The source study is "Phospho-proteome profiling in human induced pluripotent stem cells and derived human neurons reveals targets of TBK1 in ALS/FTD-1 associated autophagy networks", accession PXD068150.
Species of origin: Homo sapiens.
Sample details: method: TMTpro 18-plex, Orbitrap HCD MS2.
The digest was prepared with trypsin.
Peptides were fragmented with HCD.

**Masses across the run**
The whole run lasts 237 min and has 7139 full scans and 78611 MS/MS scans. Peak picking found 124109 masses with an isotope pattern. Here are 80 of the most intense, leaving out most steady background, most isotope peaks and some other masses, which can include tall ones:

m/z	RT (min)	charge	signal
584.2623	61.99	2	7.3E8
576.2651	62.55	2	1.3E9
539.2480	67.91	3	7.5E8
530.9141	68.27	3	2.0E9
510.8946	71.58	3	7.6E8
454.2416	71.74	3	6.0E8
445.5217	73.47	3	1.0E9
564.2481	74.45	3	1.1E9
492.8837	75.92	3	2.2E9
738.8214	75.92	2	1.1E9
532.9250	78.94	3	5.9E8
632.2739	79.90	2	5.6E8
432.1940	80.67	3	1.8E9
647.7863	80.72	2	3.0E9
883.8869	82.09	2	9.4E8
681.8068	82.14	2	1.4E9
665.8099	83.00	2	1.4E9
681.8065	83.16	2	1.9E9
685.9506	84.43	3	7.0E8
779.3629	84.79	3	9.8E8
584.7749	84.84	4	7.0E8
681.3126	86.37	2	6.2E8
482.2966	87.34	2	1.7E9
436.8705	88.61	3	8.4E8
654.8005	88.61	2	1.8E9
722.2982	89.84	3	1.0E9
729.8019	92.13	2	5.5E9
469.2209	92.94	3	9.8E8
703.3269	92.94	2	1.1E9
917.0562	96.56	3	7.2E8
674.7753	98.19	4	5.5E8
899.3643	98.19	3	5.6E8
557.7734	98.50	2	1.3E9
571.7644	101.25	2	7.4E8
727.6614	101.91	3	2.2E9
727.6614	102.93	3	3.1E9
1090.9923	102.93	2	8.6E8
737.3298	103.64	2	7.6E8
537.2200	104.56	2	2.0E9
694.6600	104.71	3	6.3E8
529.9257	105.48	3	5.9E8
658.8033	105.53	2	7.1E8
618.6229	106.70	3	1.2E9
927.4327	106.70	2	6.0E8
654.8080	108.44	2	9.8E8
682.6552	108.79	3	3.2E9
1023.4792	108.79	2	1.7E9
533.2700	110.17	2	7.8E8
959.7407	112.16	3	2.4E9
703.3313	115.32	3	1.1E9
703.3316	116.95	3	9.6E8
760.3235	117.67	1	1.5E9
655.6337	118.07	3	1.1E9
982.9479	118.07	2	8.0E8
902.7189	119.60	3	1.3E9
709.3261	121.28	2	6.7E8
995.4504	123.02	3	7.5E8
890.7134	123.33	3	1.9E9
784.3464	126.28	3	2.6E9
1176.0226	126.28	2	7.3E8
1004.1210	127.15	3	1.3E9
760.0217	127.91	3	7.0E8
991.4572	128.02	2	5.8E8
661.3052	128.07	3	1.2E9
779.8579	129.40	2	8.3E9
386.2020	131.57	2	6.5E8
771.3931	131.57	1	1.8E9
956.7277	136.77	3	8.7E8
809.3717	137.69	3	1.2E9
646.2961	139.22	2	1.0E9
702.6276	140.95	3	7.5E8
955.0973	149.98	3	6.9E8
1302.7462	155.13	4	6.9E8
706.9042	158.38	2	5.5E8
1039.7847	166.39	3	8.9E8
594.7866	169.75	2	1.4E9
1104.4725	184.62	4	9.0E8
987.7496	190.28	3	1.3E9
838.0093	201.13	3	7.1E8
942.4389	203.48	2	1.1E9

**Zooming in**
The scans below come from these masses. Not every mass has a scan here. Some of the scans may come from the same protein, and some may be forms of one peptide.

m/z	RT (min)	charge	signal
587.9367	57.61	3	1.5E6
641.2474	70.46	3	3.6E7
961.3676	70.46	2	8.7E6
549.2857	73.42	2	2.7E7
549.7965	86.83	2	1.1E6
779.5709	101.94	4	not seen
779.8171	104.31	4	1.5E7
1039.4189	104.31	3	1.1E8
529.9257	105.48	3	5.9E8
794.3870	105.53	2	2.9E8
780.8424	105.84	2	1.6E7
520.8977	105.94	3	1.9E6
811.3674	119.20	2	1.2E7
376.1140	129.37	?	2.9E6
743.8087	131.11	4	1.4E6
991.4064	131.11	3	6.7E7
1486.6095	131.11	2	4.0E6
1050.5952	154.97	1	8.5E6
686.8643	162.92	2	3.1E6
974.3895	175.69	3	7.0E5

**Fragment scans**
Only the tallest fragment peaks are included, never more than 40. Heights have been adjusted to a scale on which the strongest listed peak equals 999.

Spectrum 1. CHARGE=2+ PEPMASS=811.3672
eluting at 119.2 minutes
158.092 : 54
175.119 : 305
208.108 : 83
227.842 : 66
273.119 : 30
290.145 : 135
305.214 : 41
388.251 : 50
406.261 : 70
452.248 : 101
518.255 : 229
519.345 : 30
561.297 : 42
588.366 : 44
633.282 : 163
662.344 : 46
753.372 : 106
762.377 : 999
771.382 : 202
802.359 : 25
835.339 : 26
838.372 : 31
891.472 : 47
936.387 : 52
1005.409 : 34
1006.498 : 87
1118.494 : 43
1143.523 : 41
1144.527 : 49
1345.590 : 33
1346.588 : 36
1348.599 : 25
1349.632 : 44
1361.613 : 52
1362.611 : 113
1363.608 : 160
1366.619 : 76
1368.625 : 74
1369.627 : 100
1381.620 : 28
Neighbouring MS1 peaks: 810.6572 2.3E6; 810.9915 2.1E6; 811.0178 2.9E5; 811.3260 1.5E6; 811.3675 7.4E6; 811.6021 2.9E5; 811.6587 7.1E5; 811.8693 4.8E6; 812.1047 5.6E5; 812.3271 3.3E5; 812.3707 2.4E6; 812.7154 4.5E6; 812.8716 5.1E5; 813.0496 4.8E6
Peaks accounted for:
* 158.092 = y1-NH3
* 175.119 = y1
* 273.119 = y2-NH3
* 290.145 = y2
* 305.214 = intact tag
* 406.261 = b1
* 518.255 = y4
* 519.345 = b2
* 588.366 = b3-H3PO4
* 633.282 = y5
* 762.377 = precursor-H3PO4++
* 802.359 = precursor-H2O++
* 835.339 = y7
* 891.472 = b6-H3PO4
* 936.387 = y8
* 1005.409 = y9-H3PO4
* 1006.498 = b7-H3PO4
* 1118.494 = y10-H3PO4
* 1349.632 = b10-H3PO4
Rank 1: (+304.21)-TLS(+79.97)TSDDVEDR, high, 99%
Source protein: Exocyst complex component 4 (EXOC4, Q96A65)

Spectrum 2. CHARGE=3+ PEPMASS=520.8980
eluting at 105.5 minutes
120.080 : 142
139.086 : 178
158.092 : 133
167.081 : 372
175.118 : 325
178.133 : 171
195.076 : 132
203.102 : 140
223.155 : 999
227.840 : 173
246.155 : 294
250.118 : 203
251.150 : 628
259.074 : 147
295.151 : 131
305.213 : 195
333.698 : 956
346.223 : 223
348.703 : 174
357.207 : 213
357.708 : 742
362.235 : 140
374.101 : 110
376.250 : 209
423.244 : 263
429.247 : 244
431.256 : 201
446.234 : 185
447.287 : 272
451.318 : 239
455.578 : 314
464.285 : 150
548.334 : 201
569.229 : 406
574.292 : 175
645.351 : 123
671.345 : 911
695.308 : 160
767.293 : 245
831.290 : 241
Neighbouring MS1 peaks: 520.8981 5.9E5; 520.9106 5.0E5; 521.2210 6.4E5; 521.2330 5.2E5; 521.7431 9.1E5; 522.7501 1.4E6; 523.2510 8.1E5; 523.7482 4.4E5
Peaks accounted for:
* 158.092 = y1-NH3
* 175.118 = y1
* 246.155 = y2
* 305.213 = intact tag
* 362.235 = b1
* 431.256 = b2-H3PO4
* 446.234 = y4
* 574.292 = y5
* 671.345 = y6
* 695.308 = b4-H3PO4
Rank 1: (+304.21)-GS(+79.97)PS(+79.97)PPQAEAR, high, 99%
Source protein: SH3KBP1-binding protein 1 (SHKBP1, Q8TBC3)

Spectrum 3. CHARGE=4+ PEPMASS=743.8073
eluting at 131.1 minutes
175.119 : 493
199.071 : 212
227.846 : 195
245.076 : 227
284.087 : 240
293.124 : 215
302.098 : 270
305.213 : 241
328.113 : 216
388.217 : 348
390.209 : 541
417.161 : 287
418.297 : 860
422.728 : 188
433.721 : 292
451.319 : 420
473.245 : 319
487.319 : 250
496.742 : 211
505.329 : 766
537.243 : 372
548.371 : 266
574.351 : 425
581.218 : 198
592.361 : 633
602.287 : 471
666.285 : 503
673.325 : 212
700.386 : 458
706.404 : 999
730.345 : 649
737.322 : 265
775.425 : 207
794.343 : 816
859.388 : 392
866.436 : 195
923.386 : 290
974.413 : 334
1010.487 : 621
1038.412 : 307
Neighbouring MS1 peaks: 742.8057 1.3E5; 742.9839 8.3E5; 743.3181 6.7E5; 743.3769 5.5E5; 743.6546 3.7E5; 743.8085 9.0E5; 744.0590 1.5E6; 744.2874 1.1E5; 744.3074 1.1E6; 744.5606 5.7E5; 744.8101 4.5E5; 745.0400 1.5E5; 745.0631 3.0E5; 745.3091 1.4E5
Peaks accounted for:
* 175.119 = y1
* 245.076 = internal DE
* 284.087 = internal EGD-H2O
* 302.098 = internal EGD
* 305.213 = intact tag
* 390.209 = y3
* 418.297 = b1
* 473.245 = y4-CH4SO
* 487.319 = b2-H2O
* 505.329 = b2
* 537.243 = y4
* 574.351 = b3-H2O
* 592.361 = b3
* 602.287 = y5-CH4SO
* 666.285 = y5
* 673.325 = y6-CH4SO
* 706.404 = b4
* 730.345 = y7-CH4SO
* 737.322 = y6
* 794.343 = y7
* 859.388 = y8-CH4SO
* 866.436 = b5
* 923.386 = y8
* 974.413 = y9-CH4SO
* 1038.412 = y9
Rank 1: (+304.21)-LSSNC(+57.02)S(+79.97)GVEGDVTDEDEGAEM(+15.99)SQR, low, 50%; or (+304.21)-LSSNC(+57.02)SGVEGDVT(+79.97)DEDEGAEM(+15.99)SQR, low, 50%
Positional isomers that this scan does not fully resolve.
Source protein: Inactive phospholipase C-like protein 2 (PLCL2, Q9UPR0)

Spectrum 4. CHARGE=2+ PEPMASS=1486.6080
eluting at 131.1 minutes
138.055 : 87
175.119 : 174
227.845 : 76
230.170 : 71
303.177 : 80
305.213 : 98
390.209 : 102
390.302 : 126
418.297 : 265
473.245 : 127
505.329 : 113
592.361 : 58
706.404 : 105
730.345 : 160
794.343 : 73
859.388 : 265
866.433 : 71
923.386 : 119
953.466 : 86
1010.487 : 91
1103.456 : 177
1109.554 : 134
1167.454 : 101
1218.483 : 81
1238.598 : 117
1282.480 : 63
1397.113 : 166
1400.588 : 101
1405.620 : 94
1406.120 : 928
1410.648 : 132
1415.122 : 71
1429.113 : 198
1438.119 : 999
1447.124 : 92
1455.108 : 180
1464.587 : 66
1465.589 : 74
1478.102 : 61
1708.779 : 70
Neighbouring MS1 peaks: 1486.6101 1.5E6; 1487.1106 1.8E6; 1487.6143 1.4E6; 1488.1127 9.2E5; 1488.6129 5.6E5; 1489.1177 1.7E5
Peaks accounted for:
* 175.119 = y1
* 303.177 = y2
* 305.213 = intact tag
* 390.209 = y3
* 390.302 = a1
* 418.297 = b1
* 473.245 = y4-CH4SO
* 505.329 = b2
* 592.361 = b3
* 706.404 = b4
* 730.345 = y7-CH4SO
* 794.343 = y7
* 859.388 = y8-CH4SO
* 866.433 = b5
* 923.386 = y8
* 953.466 = b6
* 1010.487 = b7
* 1103.456 = y10-CH4SO
* 1109.554 = b8
* 1167.454 = y10
* 1218.483 = y11-CH4SO
* 1238.598 = b9
* 1282.480 = y11
* 1410.648 = b11
* 1464.587 = y13-H3PO4
* 1465.589 = y13-H3PO4 13C
* 1478.102 = precursor-NH3++
Rank 1: (+304.21)-LSSNC(+57.02)SGVEGDVT(+79.97)DEDEGAEM(+15.99)SQR, high, 99%
Source protein: Inactive phospholipase C-like protein 2 (PLCL2, Q9UPR0)

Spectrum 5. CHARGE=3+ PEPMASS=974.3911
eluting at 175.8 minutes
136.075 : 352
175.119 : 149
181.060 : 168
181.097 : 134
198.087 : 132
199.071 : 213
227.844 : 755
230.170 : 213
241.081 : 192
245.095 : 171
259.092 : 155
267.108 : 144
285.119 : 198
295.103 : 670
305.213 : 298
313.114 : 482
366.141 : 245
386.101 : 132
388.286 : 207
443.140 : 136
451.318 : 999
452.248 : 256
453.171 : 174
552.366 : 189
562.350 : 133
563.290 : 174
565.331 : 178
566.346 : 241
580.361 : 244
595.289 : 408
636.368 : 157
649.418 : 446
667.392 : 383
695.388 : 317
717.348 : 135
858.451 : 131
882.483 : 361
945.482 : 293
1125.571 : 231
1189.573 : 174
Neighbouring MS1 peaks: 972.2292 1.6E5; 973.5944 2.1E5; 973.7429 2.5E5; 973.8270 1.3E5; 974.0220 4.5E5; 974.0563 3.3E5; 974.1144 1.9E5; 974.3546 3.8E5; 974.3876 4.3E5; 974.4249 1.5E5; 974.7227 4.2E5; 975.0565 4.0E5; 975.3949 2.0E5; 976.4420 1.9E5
Peaks accounted for:
* 305.213 = intact tag
* 451.318 = y1
* 452.248 = b1
* 565.331 = b2
* 566.346 = y2
* 636.368 = b3
* 667.392 = y3
* 882.483 = y5
Rank 1: (+304.21)-M(+15.99)LAES(+79.97)DES(+79.97)GDEES(+79.97)VSQTDK(+304.21), medium, 80%
Source protein: Oxysterol-binding protein 1 (OSBP, P22059), if the peptide is right

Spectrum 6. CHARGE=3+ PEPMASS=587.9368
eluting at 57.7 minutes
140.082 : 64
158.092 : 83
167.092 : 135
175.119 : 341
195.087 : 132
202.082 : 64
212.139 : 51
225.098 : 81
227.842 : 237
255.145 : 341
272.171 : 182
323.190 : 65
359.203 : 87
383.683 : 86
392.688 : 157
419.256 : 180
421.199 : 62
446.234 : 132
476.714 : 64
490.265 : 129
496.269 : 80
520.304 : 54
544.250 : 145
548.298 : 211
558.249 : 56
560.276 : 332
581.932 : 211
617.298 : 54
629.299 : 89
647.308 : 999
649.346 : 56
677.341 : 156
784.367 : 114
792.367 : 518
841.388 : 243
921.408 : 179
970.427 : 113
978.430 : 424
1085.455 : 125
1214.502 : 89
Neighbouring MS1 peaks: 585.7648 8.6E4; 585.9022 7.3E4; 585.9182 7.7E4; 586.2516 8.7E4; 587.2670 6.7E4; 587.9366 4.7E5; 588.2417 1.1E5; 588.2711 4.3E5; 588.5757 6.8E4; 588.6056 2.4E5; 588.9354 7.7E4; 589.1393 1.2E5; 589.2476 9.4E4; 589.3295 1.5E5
Peaks accounted for:
* 158.092 = y1-NH3
* 167.092 = internal GH-CO
* 175.119 = y1
* 195.087 = internal GH
* 202.082 = internal SN
* 225.098 = internal HS
* 255.145 = y2-NH3
* 272.171 = y2
* 359.203 = y3
* 383.683 = y7-H2O++
* 392.688 = y7++
* 419.256 = b1
* 421.199 = y8++
* 446.234 = y4
* 476.714 = y9-H2O++
* 520.304 = a2
* 548.298 = b2
* 558.249 = b7++
* 560.276 = y5
* 581.932 = precursor-H2O+++
* 629.299 = y6-H2O
* 647.308 = y6
* 649.346 = a3
* 677.341 = b3
* 784.367 = y7
* 792.367 = b4
* 841.388 = y8
* 921.408 = b5
* 970.427 = y9
* 978.430 = b6
* 1085.455 = y10
* 1214.502 = y11
Rank 1: (+304.21)-NEEDEGHSNSSPR, high, 99%
Source protein: Heterogeneous nuclear ribonucleoprotein D0 (HNRNPD, Q14103)

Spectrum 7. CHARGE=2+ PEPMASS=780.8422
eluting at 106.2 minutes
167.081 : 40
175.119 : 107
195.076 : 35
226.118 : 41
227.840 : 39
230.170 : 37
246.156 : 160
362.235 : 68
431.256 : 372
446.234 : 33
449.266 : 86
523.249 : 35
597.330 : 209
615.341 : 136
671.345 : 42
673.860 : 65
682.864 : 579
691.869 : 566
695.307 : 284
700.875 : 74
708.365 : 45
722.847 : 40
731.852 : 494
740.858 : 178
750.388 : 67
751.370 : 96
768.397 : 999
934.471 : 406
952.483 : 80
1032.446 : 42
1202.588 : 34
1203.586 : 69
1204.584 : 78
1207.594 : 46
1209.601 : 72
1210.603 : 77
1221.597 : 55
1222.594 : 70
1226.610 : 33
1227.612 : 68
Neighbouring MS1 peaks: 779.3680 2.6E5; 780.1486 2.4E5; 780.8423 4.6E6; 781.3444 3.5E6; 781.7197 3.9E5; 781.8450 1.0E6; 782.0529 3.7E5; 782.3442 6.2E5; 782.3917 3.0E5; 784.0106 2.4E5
The same neutral mass as scan 2, at another charge. The peaks in common include that scan's b1, y1, y2, y4 and y6.
Peaks accounted for:
* 175.119 = y1
* 226.118 = internal PQ
* 246.156 = y2
* 362.235 = b1
* 431.256 = b2-H3PO4
* 446.234 = y4
* 523.249 = internal PPQAE
* 671.345 = y6
* 695.307 = b4-H3PO4
* 731.852 = precursor-H3PO4++
* 750.388 = y7-H2O
* 751.370 = y7-NH3
* 768.397 = y7
* 934.471 = y9-H3PO4
* 1032.446 = y9
Rank 1: (+304.21)-GS(+79.97)PS(+79.97)PPQAEAR, high, 99%
Source protein: SH3KBP1-binding protein 1 (SHKBP1, Q8TBC3)

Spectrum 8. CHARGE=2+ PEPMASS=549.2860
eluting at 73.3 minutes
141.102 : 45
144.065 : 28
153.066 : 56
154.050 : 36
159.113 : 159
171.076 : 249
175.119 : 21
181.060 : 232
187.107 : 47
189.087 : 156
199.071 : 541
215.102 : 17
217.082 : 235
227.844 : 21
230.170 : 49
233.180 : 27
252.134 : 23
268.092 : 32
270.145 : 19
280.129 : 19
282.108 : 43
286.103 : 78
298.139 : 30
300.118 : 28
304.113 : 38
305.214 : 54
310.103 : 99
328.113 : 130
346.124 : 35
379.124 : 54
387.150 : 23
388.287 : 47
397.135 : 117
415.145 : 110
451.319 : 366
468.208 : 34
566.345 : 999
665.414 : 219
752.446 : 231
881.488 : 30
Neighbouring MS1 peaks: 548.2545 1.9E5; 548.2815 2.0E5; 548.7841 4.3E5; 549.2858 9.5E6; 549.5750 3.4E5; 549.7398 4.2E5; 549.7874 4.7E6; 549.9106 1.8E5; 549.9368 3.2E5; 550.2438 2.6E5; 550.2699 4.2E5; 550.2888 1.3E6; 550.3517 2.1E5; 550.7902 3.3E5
Peaks accounted for:
* 159.113 = internal SV-CO
* 187.107 = internal SV
* 189.087 = a2
* 199.071 = b2-H2O
* 215.102 = internal VD
* 217.082 = b2
* 286.103 = internal SES-H2O
* 304.113 = internal SES
* 305.214 = intact tag
* 328.113 = b3-H2O
* 346.124 = b3
* 415.145 = b4-H2O
* 451.319 = y1
* 566.345 = y2
* 665.414 = y3
* 752.446 = y4
* 881.488 = y5
Rank 1: ESESVDK(+304.21), high, 99%
Source protein: Heterogeneous nuclear ribonucleoprotein D0 (HNRNPD, Q14103)

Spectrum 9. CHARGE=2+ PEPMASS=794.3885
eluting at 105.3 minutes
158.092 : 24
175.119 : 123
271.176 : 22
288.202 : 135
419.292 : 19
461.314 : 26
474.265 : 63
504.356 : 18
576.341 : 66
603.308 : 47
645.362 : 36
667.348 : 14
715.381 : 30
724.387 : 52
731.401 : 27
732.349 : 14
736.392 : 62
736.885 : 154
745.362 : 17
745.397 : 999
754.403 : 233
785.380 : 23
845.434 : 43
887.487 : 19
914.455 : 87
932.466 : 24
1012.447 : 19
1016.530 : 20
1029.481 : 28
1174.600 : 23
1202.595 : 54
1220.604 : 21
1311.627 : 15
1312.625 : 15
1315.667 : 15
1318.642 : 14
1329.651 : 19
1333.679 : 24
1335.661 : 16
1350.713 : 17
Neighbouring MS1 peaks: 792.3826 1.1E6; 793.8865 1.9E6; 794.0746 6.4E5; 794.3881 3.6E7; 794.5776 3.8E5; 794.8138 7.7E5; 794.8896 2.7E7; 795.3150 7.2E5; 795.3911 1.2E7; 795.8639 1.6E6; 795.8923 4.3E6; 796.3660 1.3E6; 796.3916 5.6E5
Peaks accounted for:
* 158.092 = y1-NH3
* 175.119 = y1
* 271.176 = y2-NH3
* 288.202 = y2
* 461.314 = b1
* 474.265 = y4
* 576.341 = b2
* 603.308 = y5
* 645.362 = b3-H3PO4
* 732.349 = y6
* 745.397 = precursor-H3PO4++
* 785.380 = precursor-H2O++
* 845.434 = y7
* 887.487 = b5-H3PO4
* 914.455 = y8-H3PO4
* 1016.530 = b6-H3PO4
* 1029.481 = y9-H3PO4
* 1202.595 = b8-H3PO4
* 1315.667 = b9-H3PO4
Rank 1: (+304.21)-RDS(+79.97)LEEGELR, high, 99%
Source protein: Cyclin-dependent kinase 11A (CDK11A, Q9UQ88) (or a close relative)

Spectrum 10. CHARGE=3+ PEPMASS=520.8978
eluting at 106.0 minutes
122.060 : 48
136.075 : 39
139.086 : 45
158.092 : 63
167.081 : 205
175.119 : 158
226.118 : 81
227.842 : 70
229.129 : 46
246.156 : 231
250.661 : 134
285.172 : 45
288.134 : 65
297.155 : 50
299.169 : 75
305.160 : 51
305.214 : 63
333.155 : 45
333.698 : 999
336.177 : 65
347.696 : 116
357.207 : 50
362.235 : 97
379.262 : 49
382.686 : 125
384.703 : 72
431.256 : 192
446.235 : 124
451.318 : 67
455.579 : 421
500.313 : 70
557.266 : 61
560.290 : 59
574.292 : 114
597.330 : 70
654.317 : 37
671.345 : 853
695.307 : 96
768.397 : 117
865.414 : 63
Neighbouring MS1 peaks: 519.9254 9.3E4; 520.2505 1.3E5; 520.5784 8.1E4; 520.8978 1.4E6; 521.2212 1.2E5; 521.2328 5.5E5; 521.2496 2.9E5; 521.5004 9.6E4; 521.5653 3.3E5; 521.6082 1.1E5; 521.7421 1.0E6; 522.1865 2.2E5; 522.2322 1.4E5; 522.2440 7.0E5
Same precursor as scan 2. Shared peaks include scan 2's b1, y1, y2, y4, y5 and y6.
Peaks accounted for:
* 158.092 = y1-NH3
* 175.119 = y1
* 226.118 = internal PQ
* 229.129 = y2-NH3
* 246.156 = y2
* 297.155 = internal PQA
* 305.214 = intact tag
* 336.177 = y6++
* 362.235 = b1
* 384.703 = y7++
* 431.256 = b2-H3PO4
* 446.235 = y4
* 557.266 = y5-NH3
* 574.292 = y5
* 654.317 = y6-NH3
* 671.345 = y6
* 695.307 = b4-H3PO4
* 768.397 = y7
Rank 1: (+304.21)-GS(+79.97)PS(+79.97)PPQAEAR, high, 99%
Source protein: SH3KBP1-binding protein 1 (SHKBP1, Q8TBC3)

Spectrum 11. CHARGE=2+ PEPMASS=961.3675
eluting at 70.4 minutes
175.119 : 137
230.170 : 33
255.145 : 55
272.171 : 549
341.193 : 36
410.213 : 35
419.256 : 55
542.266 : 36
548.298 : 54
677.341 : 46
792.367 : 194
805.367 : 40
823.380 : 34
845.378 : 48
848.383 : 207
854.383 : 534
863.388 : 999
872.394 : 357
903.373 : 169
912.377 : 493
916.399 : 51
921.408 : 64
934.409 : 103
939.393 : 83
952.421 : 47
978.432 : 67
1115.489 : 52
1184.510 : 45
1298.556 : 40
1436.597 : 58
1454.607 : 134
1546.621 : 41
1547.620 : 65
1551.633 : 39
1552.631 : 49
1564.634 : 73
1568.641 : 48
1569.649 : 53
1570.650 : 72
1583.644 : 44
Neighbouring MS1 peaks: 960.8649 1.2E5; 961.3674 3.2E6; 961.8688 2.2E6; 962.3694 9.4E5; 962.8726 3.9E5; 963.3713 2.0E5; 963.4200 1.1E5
Relative to scan 6, this peptide measures about 159.93 Da heavier. Recurring here: that scan's b1, b2, b3, b4, b5, b6, y1 and y2.
Peaks accounted for:
* 175.119 = y1
* 255.145 = y2-NH3
* 272.171 = y2
* 341.193 = y3-H3PO4
* 419.256 = b1
* 542.266 = y5-H3PO4
* 548.298 = b2
* 677.341 = b3
* 792.367 = b4
* 912.377 = precursor-H3PO4++
* 921.408 = b5
* 978.432 = b6
* 1115.489 = b7
* 1184.510 = b8-H3PO4
* 1298.556 = b9-H3PO4
Rank 1: (+304.21)-NEEDEGHS(+79.97)NSS(+79.97)PR, fairly high, 95%
Source protein: Heterogeneous nuclear ribonucleoprotein D0 (HNRNPD, Q14103)

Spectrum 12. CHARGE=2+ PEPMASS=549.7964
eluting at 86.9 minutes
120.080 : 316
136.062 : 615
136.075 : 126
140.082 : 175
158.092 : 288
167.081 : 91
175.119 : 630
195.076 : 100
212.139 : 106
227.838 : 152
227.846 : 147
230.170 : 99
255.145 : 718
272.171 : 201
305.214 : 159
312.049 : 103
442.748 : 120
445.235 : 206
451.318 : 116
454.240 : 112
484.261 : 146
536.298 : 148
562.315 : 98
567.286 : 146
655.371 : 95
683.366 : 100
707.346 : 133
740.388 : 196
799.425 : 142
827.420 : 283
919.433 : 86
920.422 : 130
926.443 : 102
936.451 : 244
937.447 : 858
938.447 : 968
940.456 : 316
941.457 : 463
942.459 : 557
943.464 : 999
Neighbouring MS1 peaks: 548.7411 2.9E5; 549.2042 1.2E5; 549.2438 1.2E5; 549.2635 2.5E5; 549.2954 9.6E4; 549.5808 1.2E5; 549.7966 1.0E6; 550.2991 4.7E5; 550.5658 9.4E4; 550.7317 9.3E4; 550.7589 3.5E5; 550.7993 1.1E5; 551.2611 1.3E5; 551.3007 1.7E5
Peaks accounted for:
* 120.080 = imm(F)
* 158.092 = y1-NH3
* 175.119 = y1
* 255.145 = y2-NH3
* 272.171 = y2
* 305.214 = intact tag
* 536.298 = b3
* 655.371 = a4
* 683.366 = b4
* 707.346 = y7
* 740.388 = b5
* 799.425 = a6
* 827.420 = b6
Rank 1: (+304.21)-SSGFGSPR, high, 99%
Source protein: Pleckstrin homology domain-containing family G member 3 (PLEKHG3, A1L390)

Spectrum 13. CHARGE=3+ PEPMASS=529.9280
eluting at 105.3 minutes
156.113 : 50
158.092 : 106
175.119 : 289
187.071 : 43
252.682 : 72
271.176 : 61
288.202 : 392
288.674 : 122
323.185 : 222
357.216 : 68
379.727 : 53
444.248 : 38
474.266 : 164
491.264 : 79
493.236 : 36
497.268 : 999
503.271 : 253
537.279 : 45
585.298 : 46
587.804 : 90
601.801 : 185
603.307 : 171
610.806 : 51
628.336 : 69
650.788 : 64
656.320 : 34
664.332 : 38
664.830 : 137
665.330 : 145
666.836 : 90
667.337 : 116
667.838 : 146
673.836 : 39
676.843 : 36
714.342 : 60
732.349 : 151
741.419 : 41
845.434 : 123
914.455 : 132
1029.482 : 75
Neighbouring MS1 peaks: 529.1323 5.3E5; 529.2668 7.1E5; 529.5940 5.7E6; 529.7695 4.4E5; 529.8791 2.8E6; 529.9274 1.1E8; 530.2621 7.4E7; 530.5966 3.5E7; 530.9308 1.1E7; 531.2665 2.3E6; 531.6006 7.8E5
The same neutral mass as scan 9, at another charge and at about the same time. Recurring here: scan 9's y1, y2, y4, y5, y6 and y7.
Peaks accounted for:
* 158.092 = y1-NH3
* 175.119 = y1
* 187.071 = internal EG
* 271.176 = y2-NH3
* 288.202 = y2
* 288.674 = b2++
* 323.185 = b3-H3PO4++
* 379.727 = b4-H3PO4++
* 444.248 = b5-H3PO4++
* 474.266 = y4
* 493.236 = b5++
* 497.268 = precursor-H3PO4+++
* 537.279 = b7-H3PO4++
* 585.298 = y5-H2O
* 601.801 = b8-H3PO4++
* 603.307 = y5
* 650.788 = b8++
* 714.342 = y6-H2O
* 732.349 = y6
* 845.434 = y7
* 914.455 = y8-H3PO4
* 1029.482 = y9-H3PO4
Rank 1: (+304.21)-RDS(+79.97)LEEGELR, high, 99%
Source protein: Cyclin-dependent kinase 11A (CDK11A, Q9UQ88) (or a close relative)

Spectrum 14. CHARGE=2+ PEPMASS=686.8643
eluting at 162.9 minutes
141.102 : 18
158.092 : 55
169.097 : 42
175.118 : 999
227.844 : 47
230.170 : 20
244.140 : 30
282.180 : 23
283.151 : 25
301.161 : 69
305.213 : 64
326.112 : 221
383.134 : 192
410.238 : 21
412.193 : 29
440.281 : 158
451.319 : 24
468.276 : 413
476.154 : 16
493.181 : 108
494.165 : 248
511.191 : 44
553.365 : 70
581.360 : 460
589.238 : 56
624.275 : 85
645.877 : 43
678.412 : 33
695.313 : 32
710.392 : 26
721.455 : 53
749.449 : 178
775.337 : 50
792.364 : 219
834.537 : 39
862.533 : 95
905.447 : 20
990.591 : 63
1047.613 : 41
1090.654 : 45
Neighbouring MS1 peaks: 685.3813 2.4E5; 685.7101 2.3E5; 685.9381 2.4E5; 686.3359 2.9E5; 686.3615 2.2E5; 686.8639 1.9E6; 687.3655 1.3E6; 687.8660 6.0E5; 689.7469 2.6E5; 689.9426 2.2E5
Peaks accounted for:
* 141.102 = internal PA-CO
* 158.092 = y1-NH3
* 169.097 = internal PA
* 175.118 = y1
* 282.180 = internal LPA
* 305.213 = intact tag
* 326.112 = y2
* 383.134 = y3
* 410.238 = internal PALQ
* 440.281 = a1
* 468.276 = b1
* 493.181 = y4-H2O
* 494.165 = y4-NH3
* 511.191 = y4
* 553.365 = a2
* 581.360 = b2
* 624.275 = y5
* 678.412 = b3
* 695.313 = y6
* 721.455 = a4
* 749.449 = b4
* 775.337 = y7-NH3
* 792.364 = y7
* 834.537 = a5
* 862.533 = b5
* 905.447 = y8
* 990.591 = b6
* 1047.613 = b7
Rank 1: (+304.21)-YLPALQGC(+47.98)R, fairly high, 90%
Source protein: Cyclin-dependent kinase 11A (CDK11A, Q9UQ88) (or a close relative)

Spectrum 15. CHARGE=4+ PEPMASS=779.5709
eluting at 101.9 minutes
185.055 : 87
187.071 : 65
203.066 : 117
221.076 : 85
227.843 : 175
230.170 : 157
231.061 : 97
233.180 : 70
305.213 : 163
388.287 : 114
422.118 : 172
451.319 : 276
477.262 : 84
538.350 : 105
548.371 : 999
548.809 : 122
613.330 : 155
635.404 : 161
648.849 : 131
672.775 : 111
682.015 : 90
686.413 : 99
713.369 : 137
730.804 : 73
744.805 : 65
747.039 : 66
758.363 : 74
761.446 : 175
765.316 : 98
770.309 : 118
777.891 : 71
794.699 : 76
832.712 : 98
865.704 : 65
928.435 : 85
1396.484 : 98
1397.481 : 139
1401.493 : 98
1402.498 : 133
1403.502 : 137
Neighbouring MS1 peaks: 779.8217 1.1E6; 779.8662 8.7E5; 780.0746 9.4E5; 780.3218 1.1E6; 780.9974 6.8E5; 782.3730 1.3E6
Peaks accounted for:
* 203.066 = y2-H2O
* 221.076 = y2
* 305.213 = intact tag
* 548.809 = b4++
* 613.330 = b5++
* 648.849 = b6++
* 713.369 = b7++
* 777.891 = b8++
* 928.435 = b11++
Rank 1: (+304.21)-DDEK(+304.21)EAEEGEDDRDS(+79.97)ANGEDDS, fairly high, 85%; or (+304.21)-DDEK(+304.21)EAEEGEDDRDSANGEDDS(+79.97), very low, 5%
Positional isomers that this scan does not fully resolve.
Source protein: Heterogeneous nuclear ribonucleoproteins C1/C2 (HNRNPC, P07910)

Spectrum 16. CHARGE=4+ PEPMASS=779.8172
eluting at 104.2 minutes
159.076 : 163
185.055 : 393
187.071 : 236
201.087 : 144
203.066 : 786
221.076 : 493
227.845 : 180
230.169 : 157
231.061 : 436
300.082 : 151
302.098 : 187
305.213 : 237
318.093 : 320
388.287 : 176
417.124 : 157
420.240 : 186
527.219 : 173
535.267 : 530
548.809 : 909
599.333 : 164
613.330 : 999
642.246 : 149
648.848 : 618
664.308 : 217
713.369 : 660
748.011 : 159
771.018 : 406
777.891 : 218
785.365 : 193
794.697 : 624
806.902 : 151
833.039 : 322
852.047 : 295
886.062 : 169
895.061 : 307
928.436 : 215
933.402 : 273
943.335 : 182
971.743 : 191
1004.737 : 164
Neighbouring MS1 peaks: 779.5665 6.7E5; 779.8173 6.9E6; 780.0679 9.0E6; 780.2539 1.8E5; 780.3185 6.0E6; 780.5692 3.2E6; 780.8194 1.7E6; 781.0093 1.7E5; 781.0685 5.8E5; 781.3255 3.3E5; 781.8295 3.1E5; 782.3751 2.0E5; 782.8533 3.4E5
Compared with scan 15, the neutral mass is about 0.99 Da heavier. Recurring here: scan 15's b4++, b5++, b6++, b7++, b8++, b11++ and y2.
Peaks accounted for:
* 159.076 = internal EG-CO
* 187.071 = internal EG
* 201.087 = internal EA
* 203.066 = y2-H2O
* 221.076 = y2
* 231.061 = internal DD
* 302.098 = internal GED
* 305.213 = intact tag
* 318.093 = y3-H2O
* 417.124 = internal GEDD
* 420.240 = b1
* 535.267 = b2
* 548.809 = b4++
* 613.330 = b5++
* 648.848 = b6++
* 664.308 = b3
* 713.369 = b7++
* 748.011 = b14+++
* 777.891 = b8++
* 928.436 = b11++
Rank 1: (+304.21)-DDEK(+304.21)EAEEGEDDRDS(+79.97)AN(+0.98)GEDDS, fairly high, 90%
Source protein: Heterogeneous nuclear ribonucleoproteins C1/C2 (HNRNPC, P07910)

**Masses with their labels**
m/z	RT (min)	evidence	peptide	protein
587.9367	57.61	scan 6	(+304.21)-NEEDEGHSNSSPR	HNRNPD
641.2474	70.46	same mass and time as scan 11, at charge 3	(+304.21)-NEEDEGHS(+79.97)NSS(+79.97)PR	HNRNPD
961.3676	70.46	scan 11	(+304.21)-NEEDEGHS(+79.97)NSS(+79.97)PR	HNRNPD
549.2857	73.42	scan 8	ESESVDK(+304.21)	HNRNPD
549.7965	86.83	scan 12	(+304.21)-SSGFGSPR	PLEKHG3
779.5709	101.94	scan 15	(+304.21)-DDEK(+304.21)EAEEGEDDRDS(+79.97)ANGEDDS (site uncertain)	HNRNPC
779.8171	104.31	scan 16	(+304.21)-DDEK(+304.21)EAEEGEDDRDS(+79.97)AN(+0.98)GEDDS	HNRNPC
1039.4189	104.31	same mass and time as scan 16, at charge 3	(+304.21)-DDEK(+304.21)EAEEGEDDRDS(+79.97)AN(+0.98)GEDDS	HNRNPC
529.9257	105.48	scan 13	(+304.21)-RDS(+79.97)LEEGELR	CDK11A (or a close relative)
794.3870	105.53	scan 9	(+304.21)-RDS(+79.97)LEEGELR	CDK11A (or a close relative)
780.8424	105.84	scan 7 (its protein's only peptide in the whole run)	(+304.21)-GS(+79.97)PS(+79.97)PPQAEAR	SHKBP1 (rests on one peptide)
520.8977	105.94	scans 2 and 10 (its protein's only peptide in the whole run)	(+304.21)-GS(+79.97)PS(+79.97)PPQAEAR	SHKBP1 (rests on one peptide)
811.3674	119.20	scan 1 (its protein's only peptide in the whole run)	(+304.21)-TLS(+79.97)TSDDVEDR	EXOC4 (rests on one peptide)
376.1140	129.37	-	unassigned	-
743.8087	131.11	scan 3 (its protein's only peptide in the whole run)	(+304.21)-LSSNC(+57.02)S(+79.97)GVEGDVTDEDEGAEM(+15.99)SQR (site uncertain)	PLCL2 (rests on one peptide)
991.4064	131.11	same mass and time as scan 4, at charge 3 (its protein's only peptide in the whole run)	(+304.21)-LSSNC(+57.02)SGVEGDVT(+79.97)DEDEGAEM(+15.99)SQR	PLCL2 (rests on one peptide)
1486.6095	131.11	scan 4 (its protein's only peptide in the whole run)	(+304.21)-LSSNC(+57.02)SGVEGDVT(+79.97)DEDEGAEM(+15.99)SQR	PLCL2 (rests on one peptide)
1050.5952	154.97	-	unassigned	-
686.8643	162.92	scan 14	(+304.21)-YLPALQGC(+47.98)R	CDK11A (or a close relative)
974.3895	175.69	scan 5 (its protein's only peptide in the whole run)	(+304.21)-M(+15.99)LAES(+79.97)DES(+79.97)GDEES(+79.97)VSQTDK(+304.21) (uncertain)	OSBP, if the peptide is right (rests on one peptide)

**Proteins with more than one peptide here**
- Scans 6, 8 and 11: 2 peptides of Heterogeneous nuclear ribonucleoprotein D0 (HNRNPD, Q14103). These scans cover residues 73-85 and 147-153 of its 355 residues.
- Scans 9, 13 and 14: 2 peptides of Cyclin-dependent kinase 11A (CDK11A, Q9UQ88). These scans cover residues 45-54 and 413-421 of its 783 residues. Each could also come from a close relative.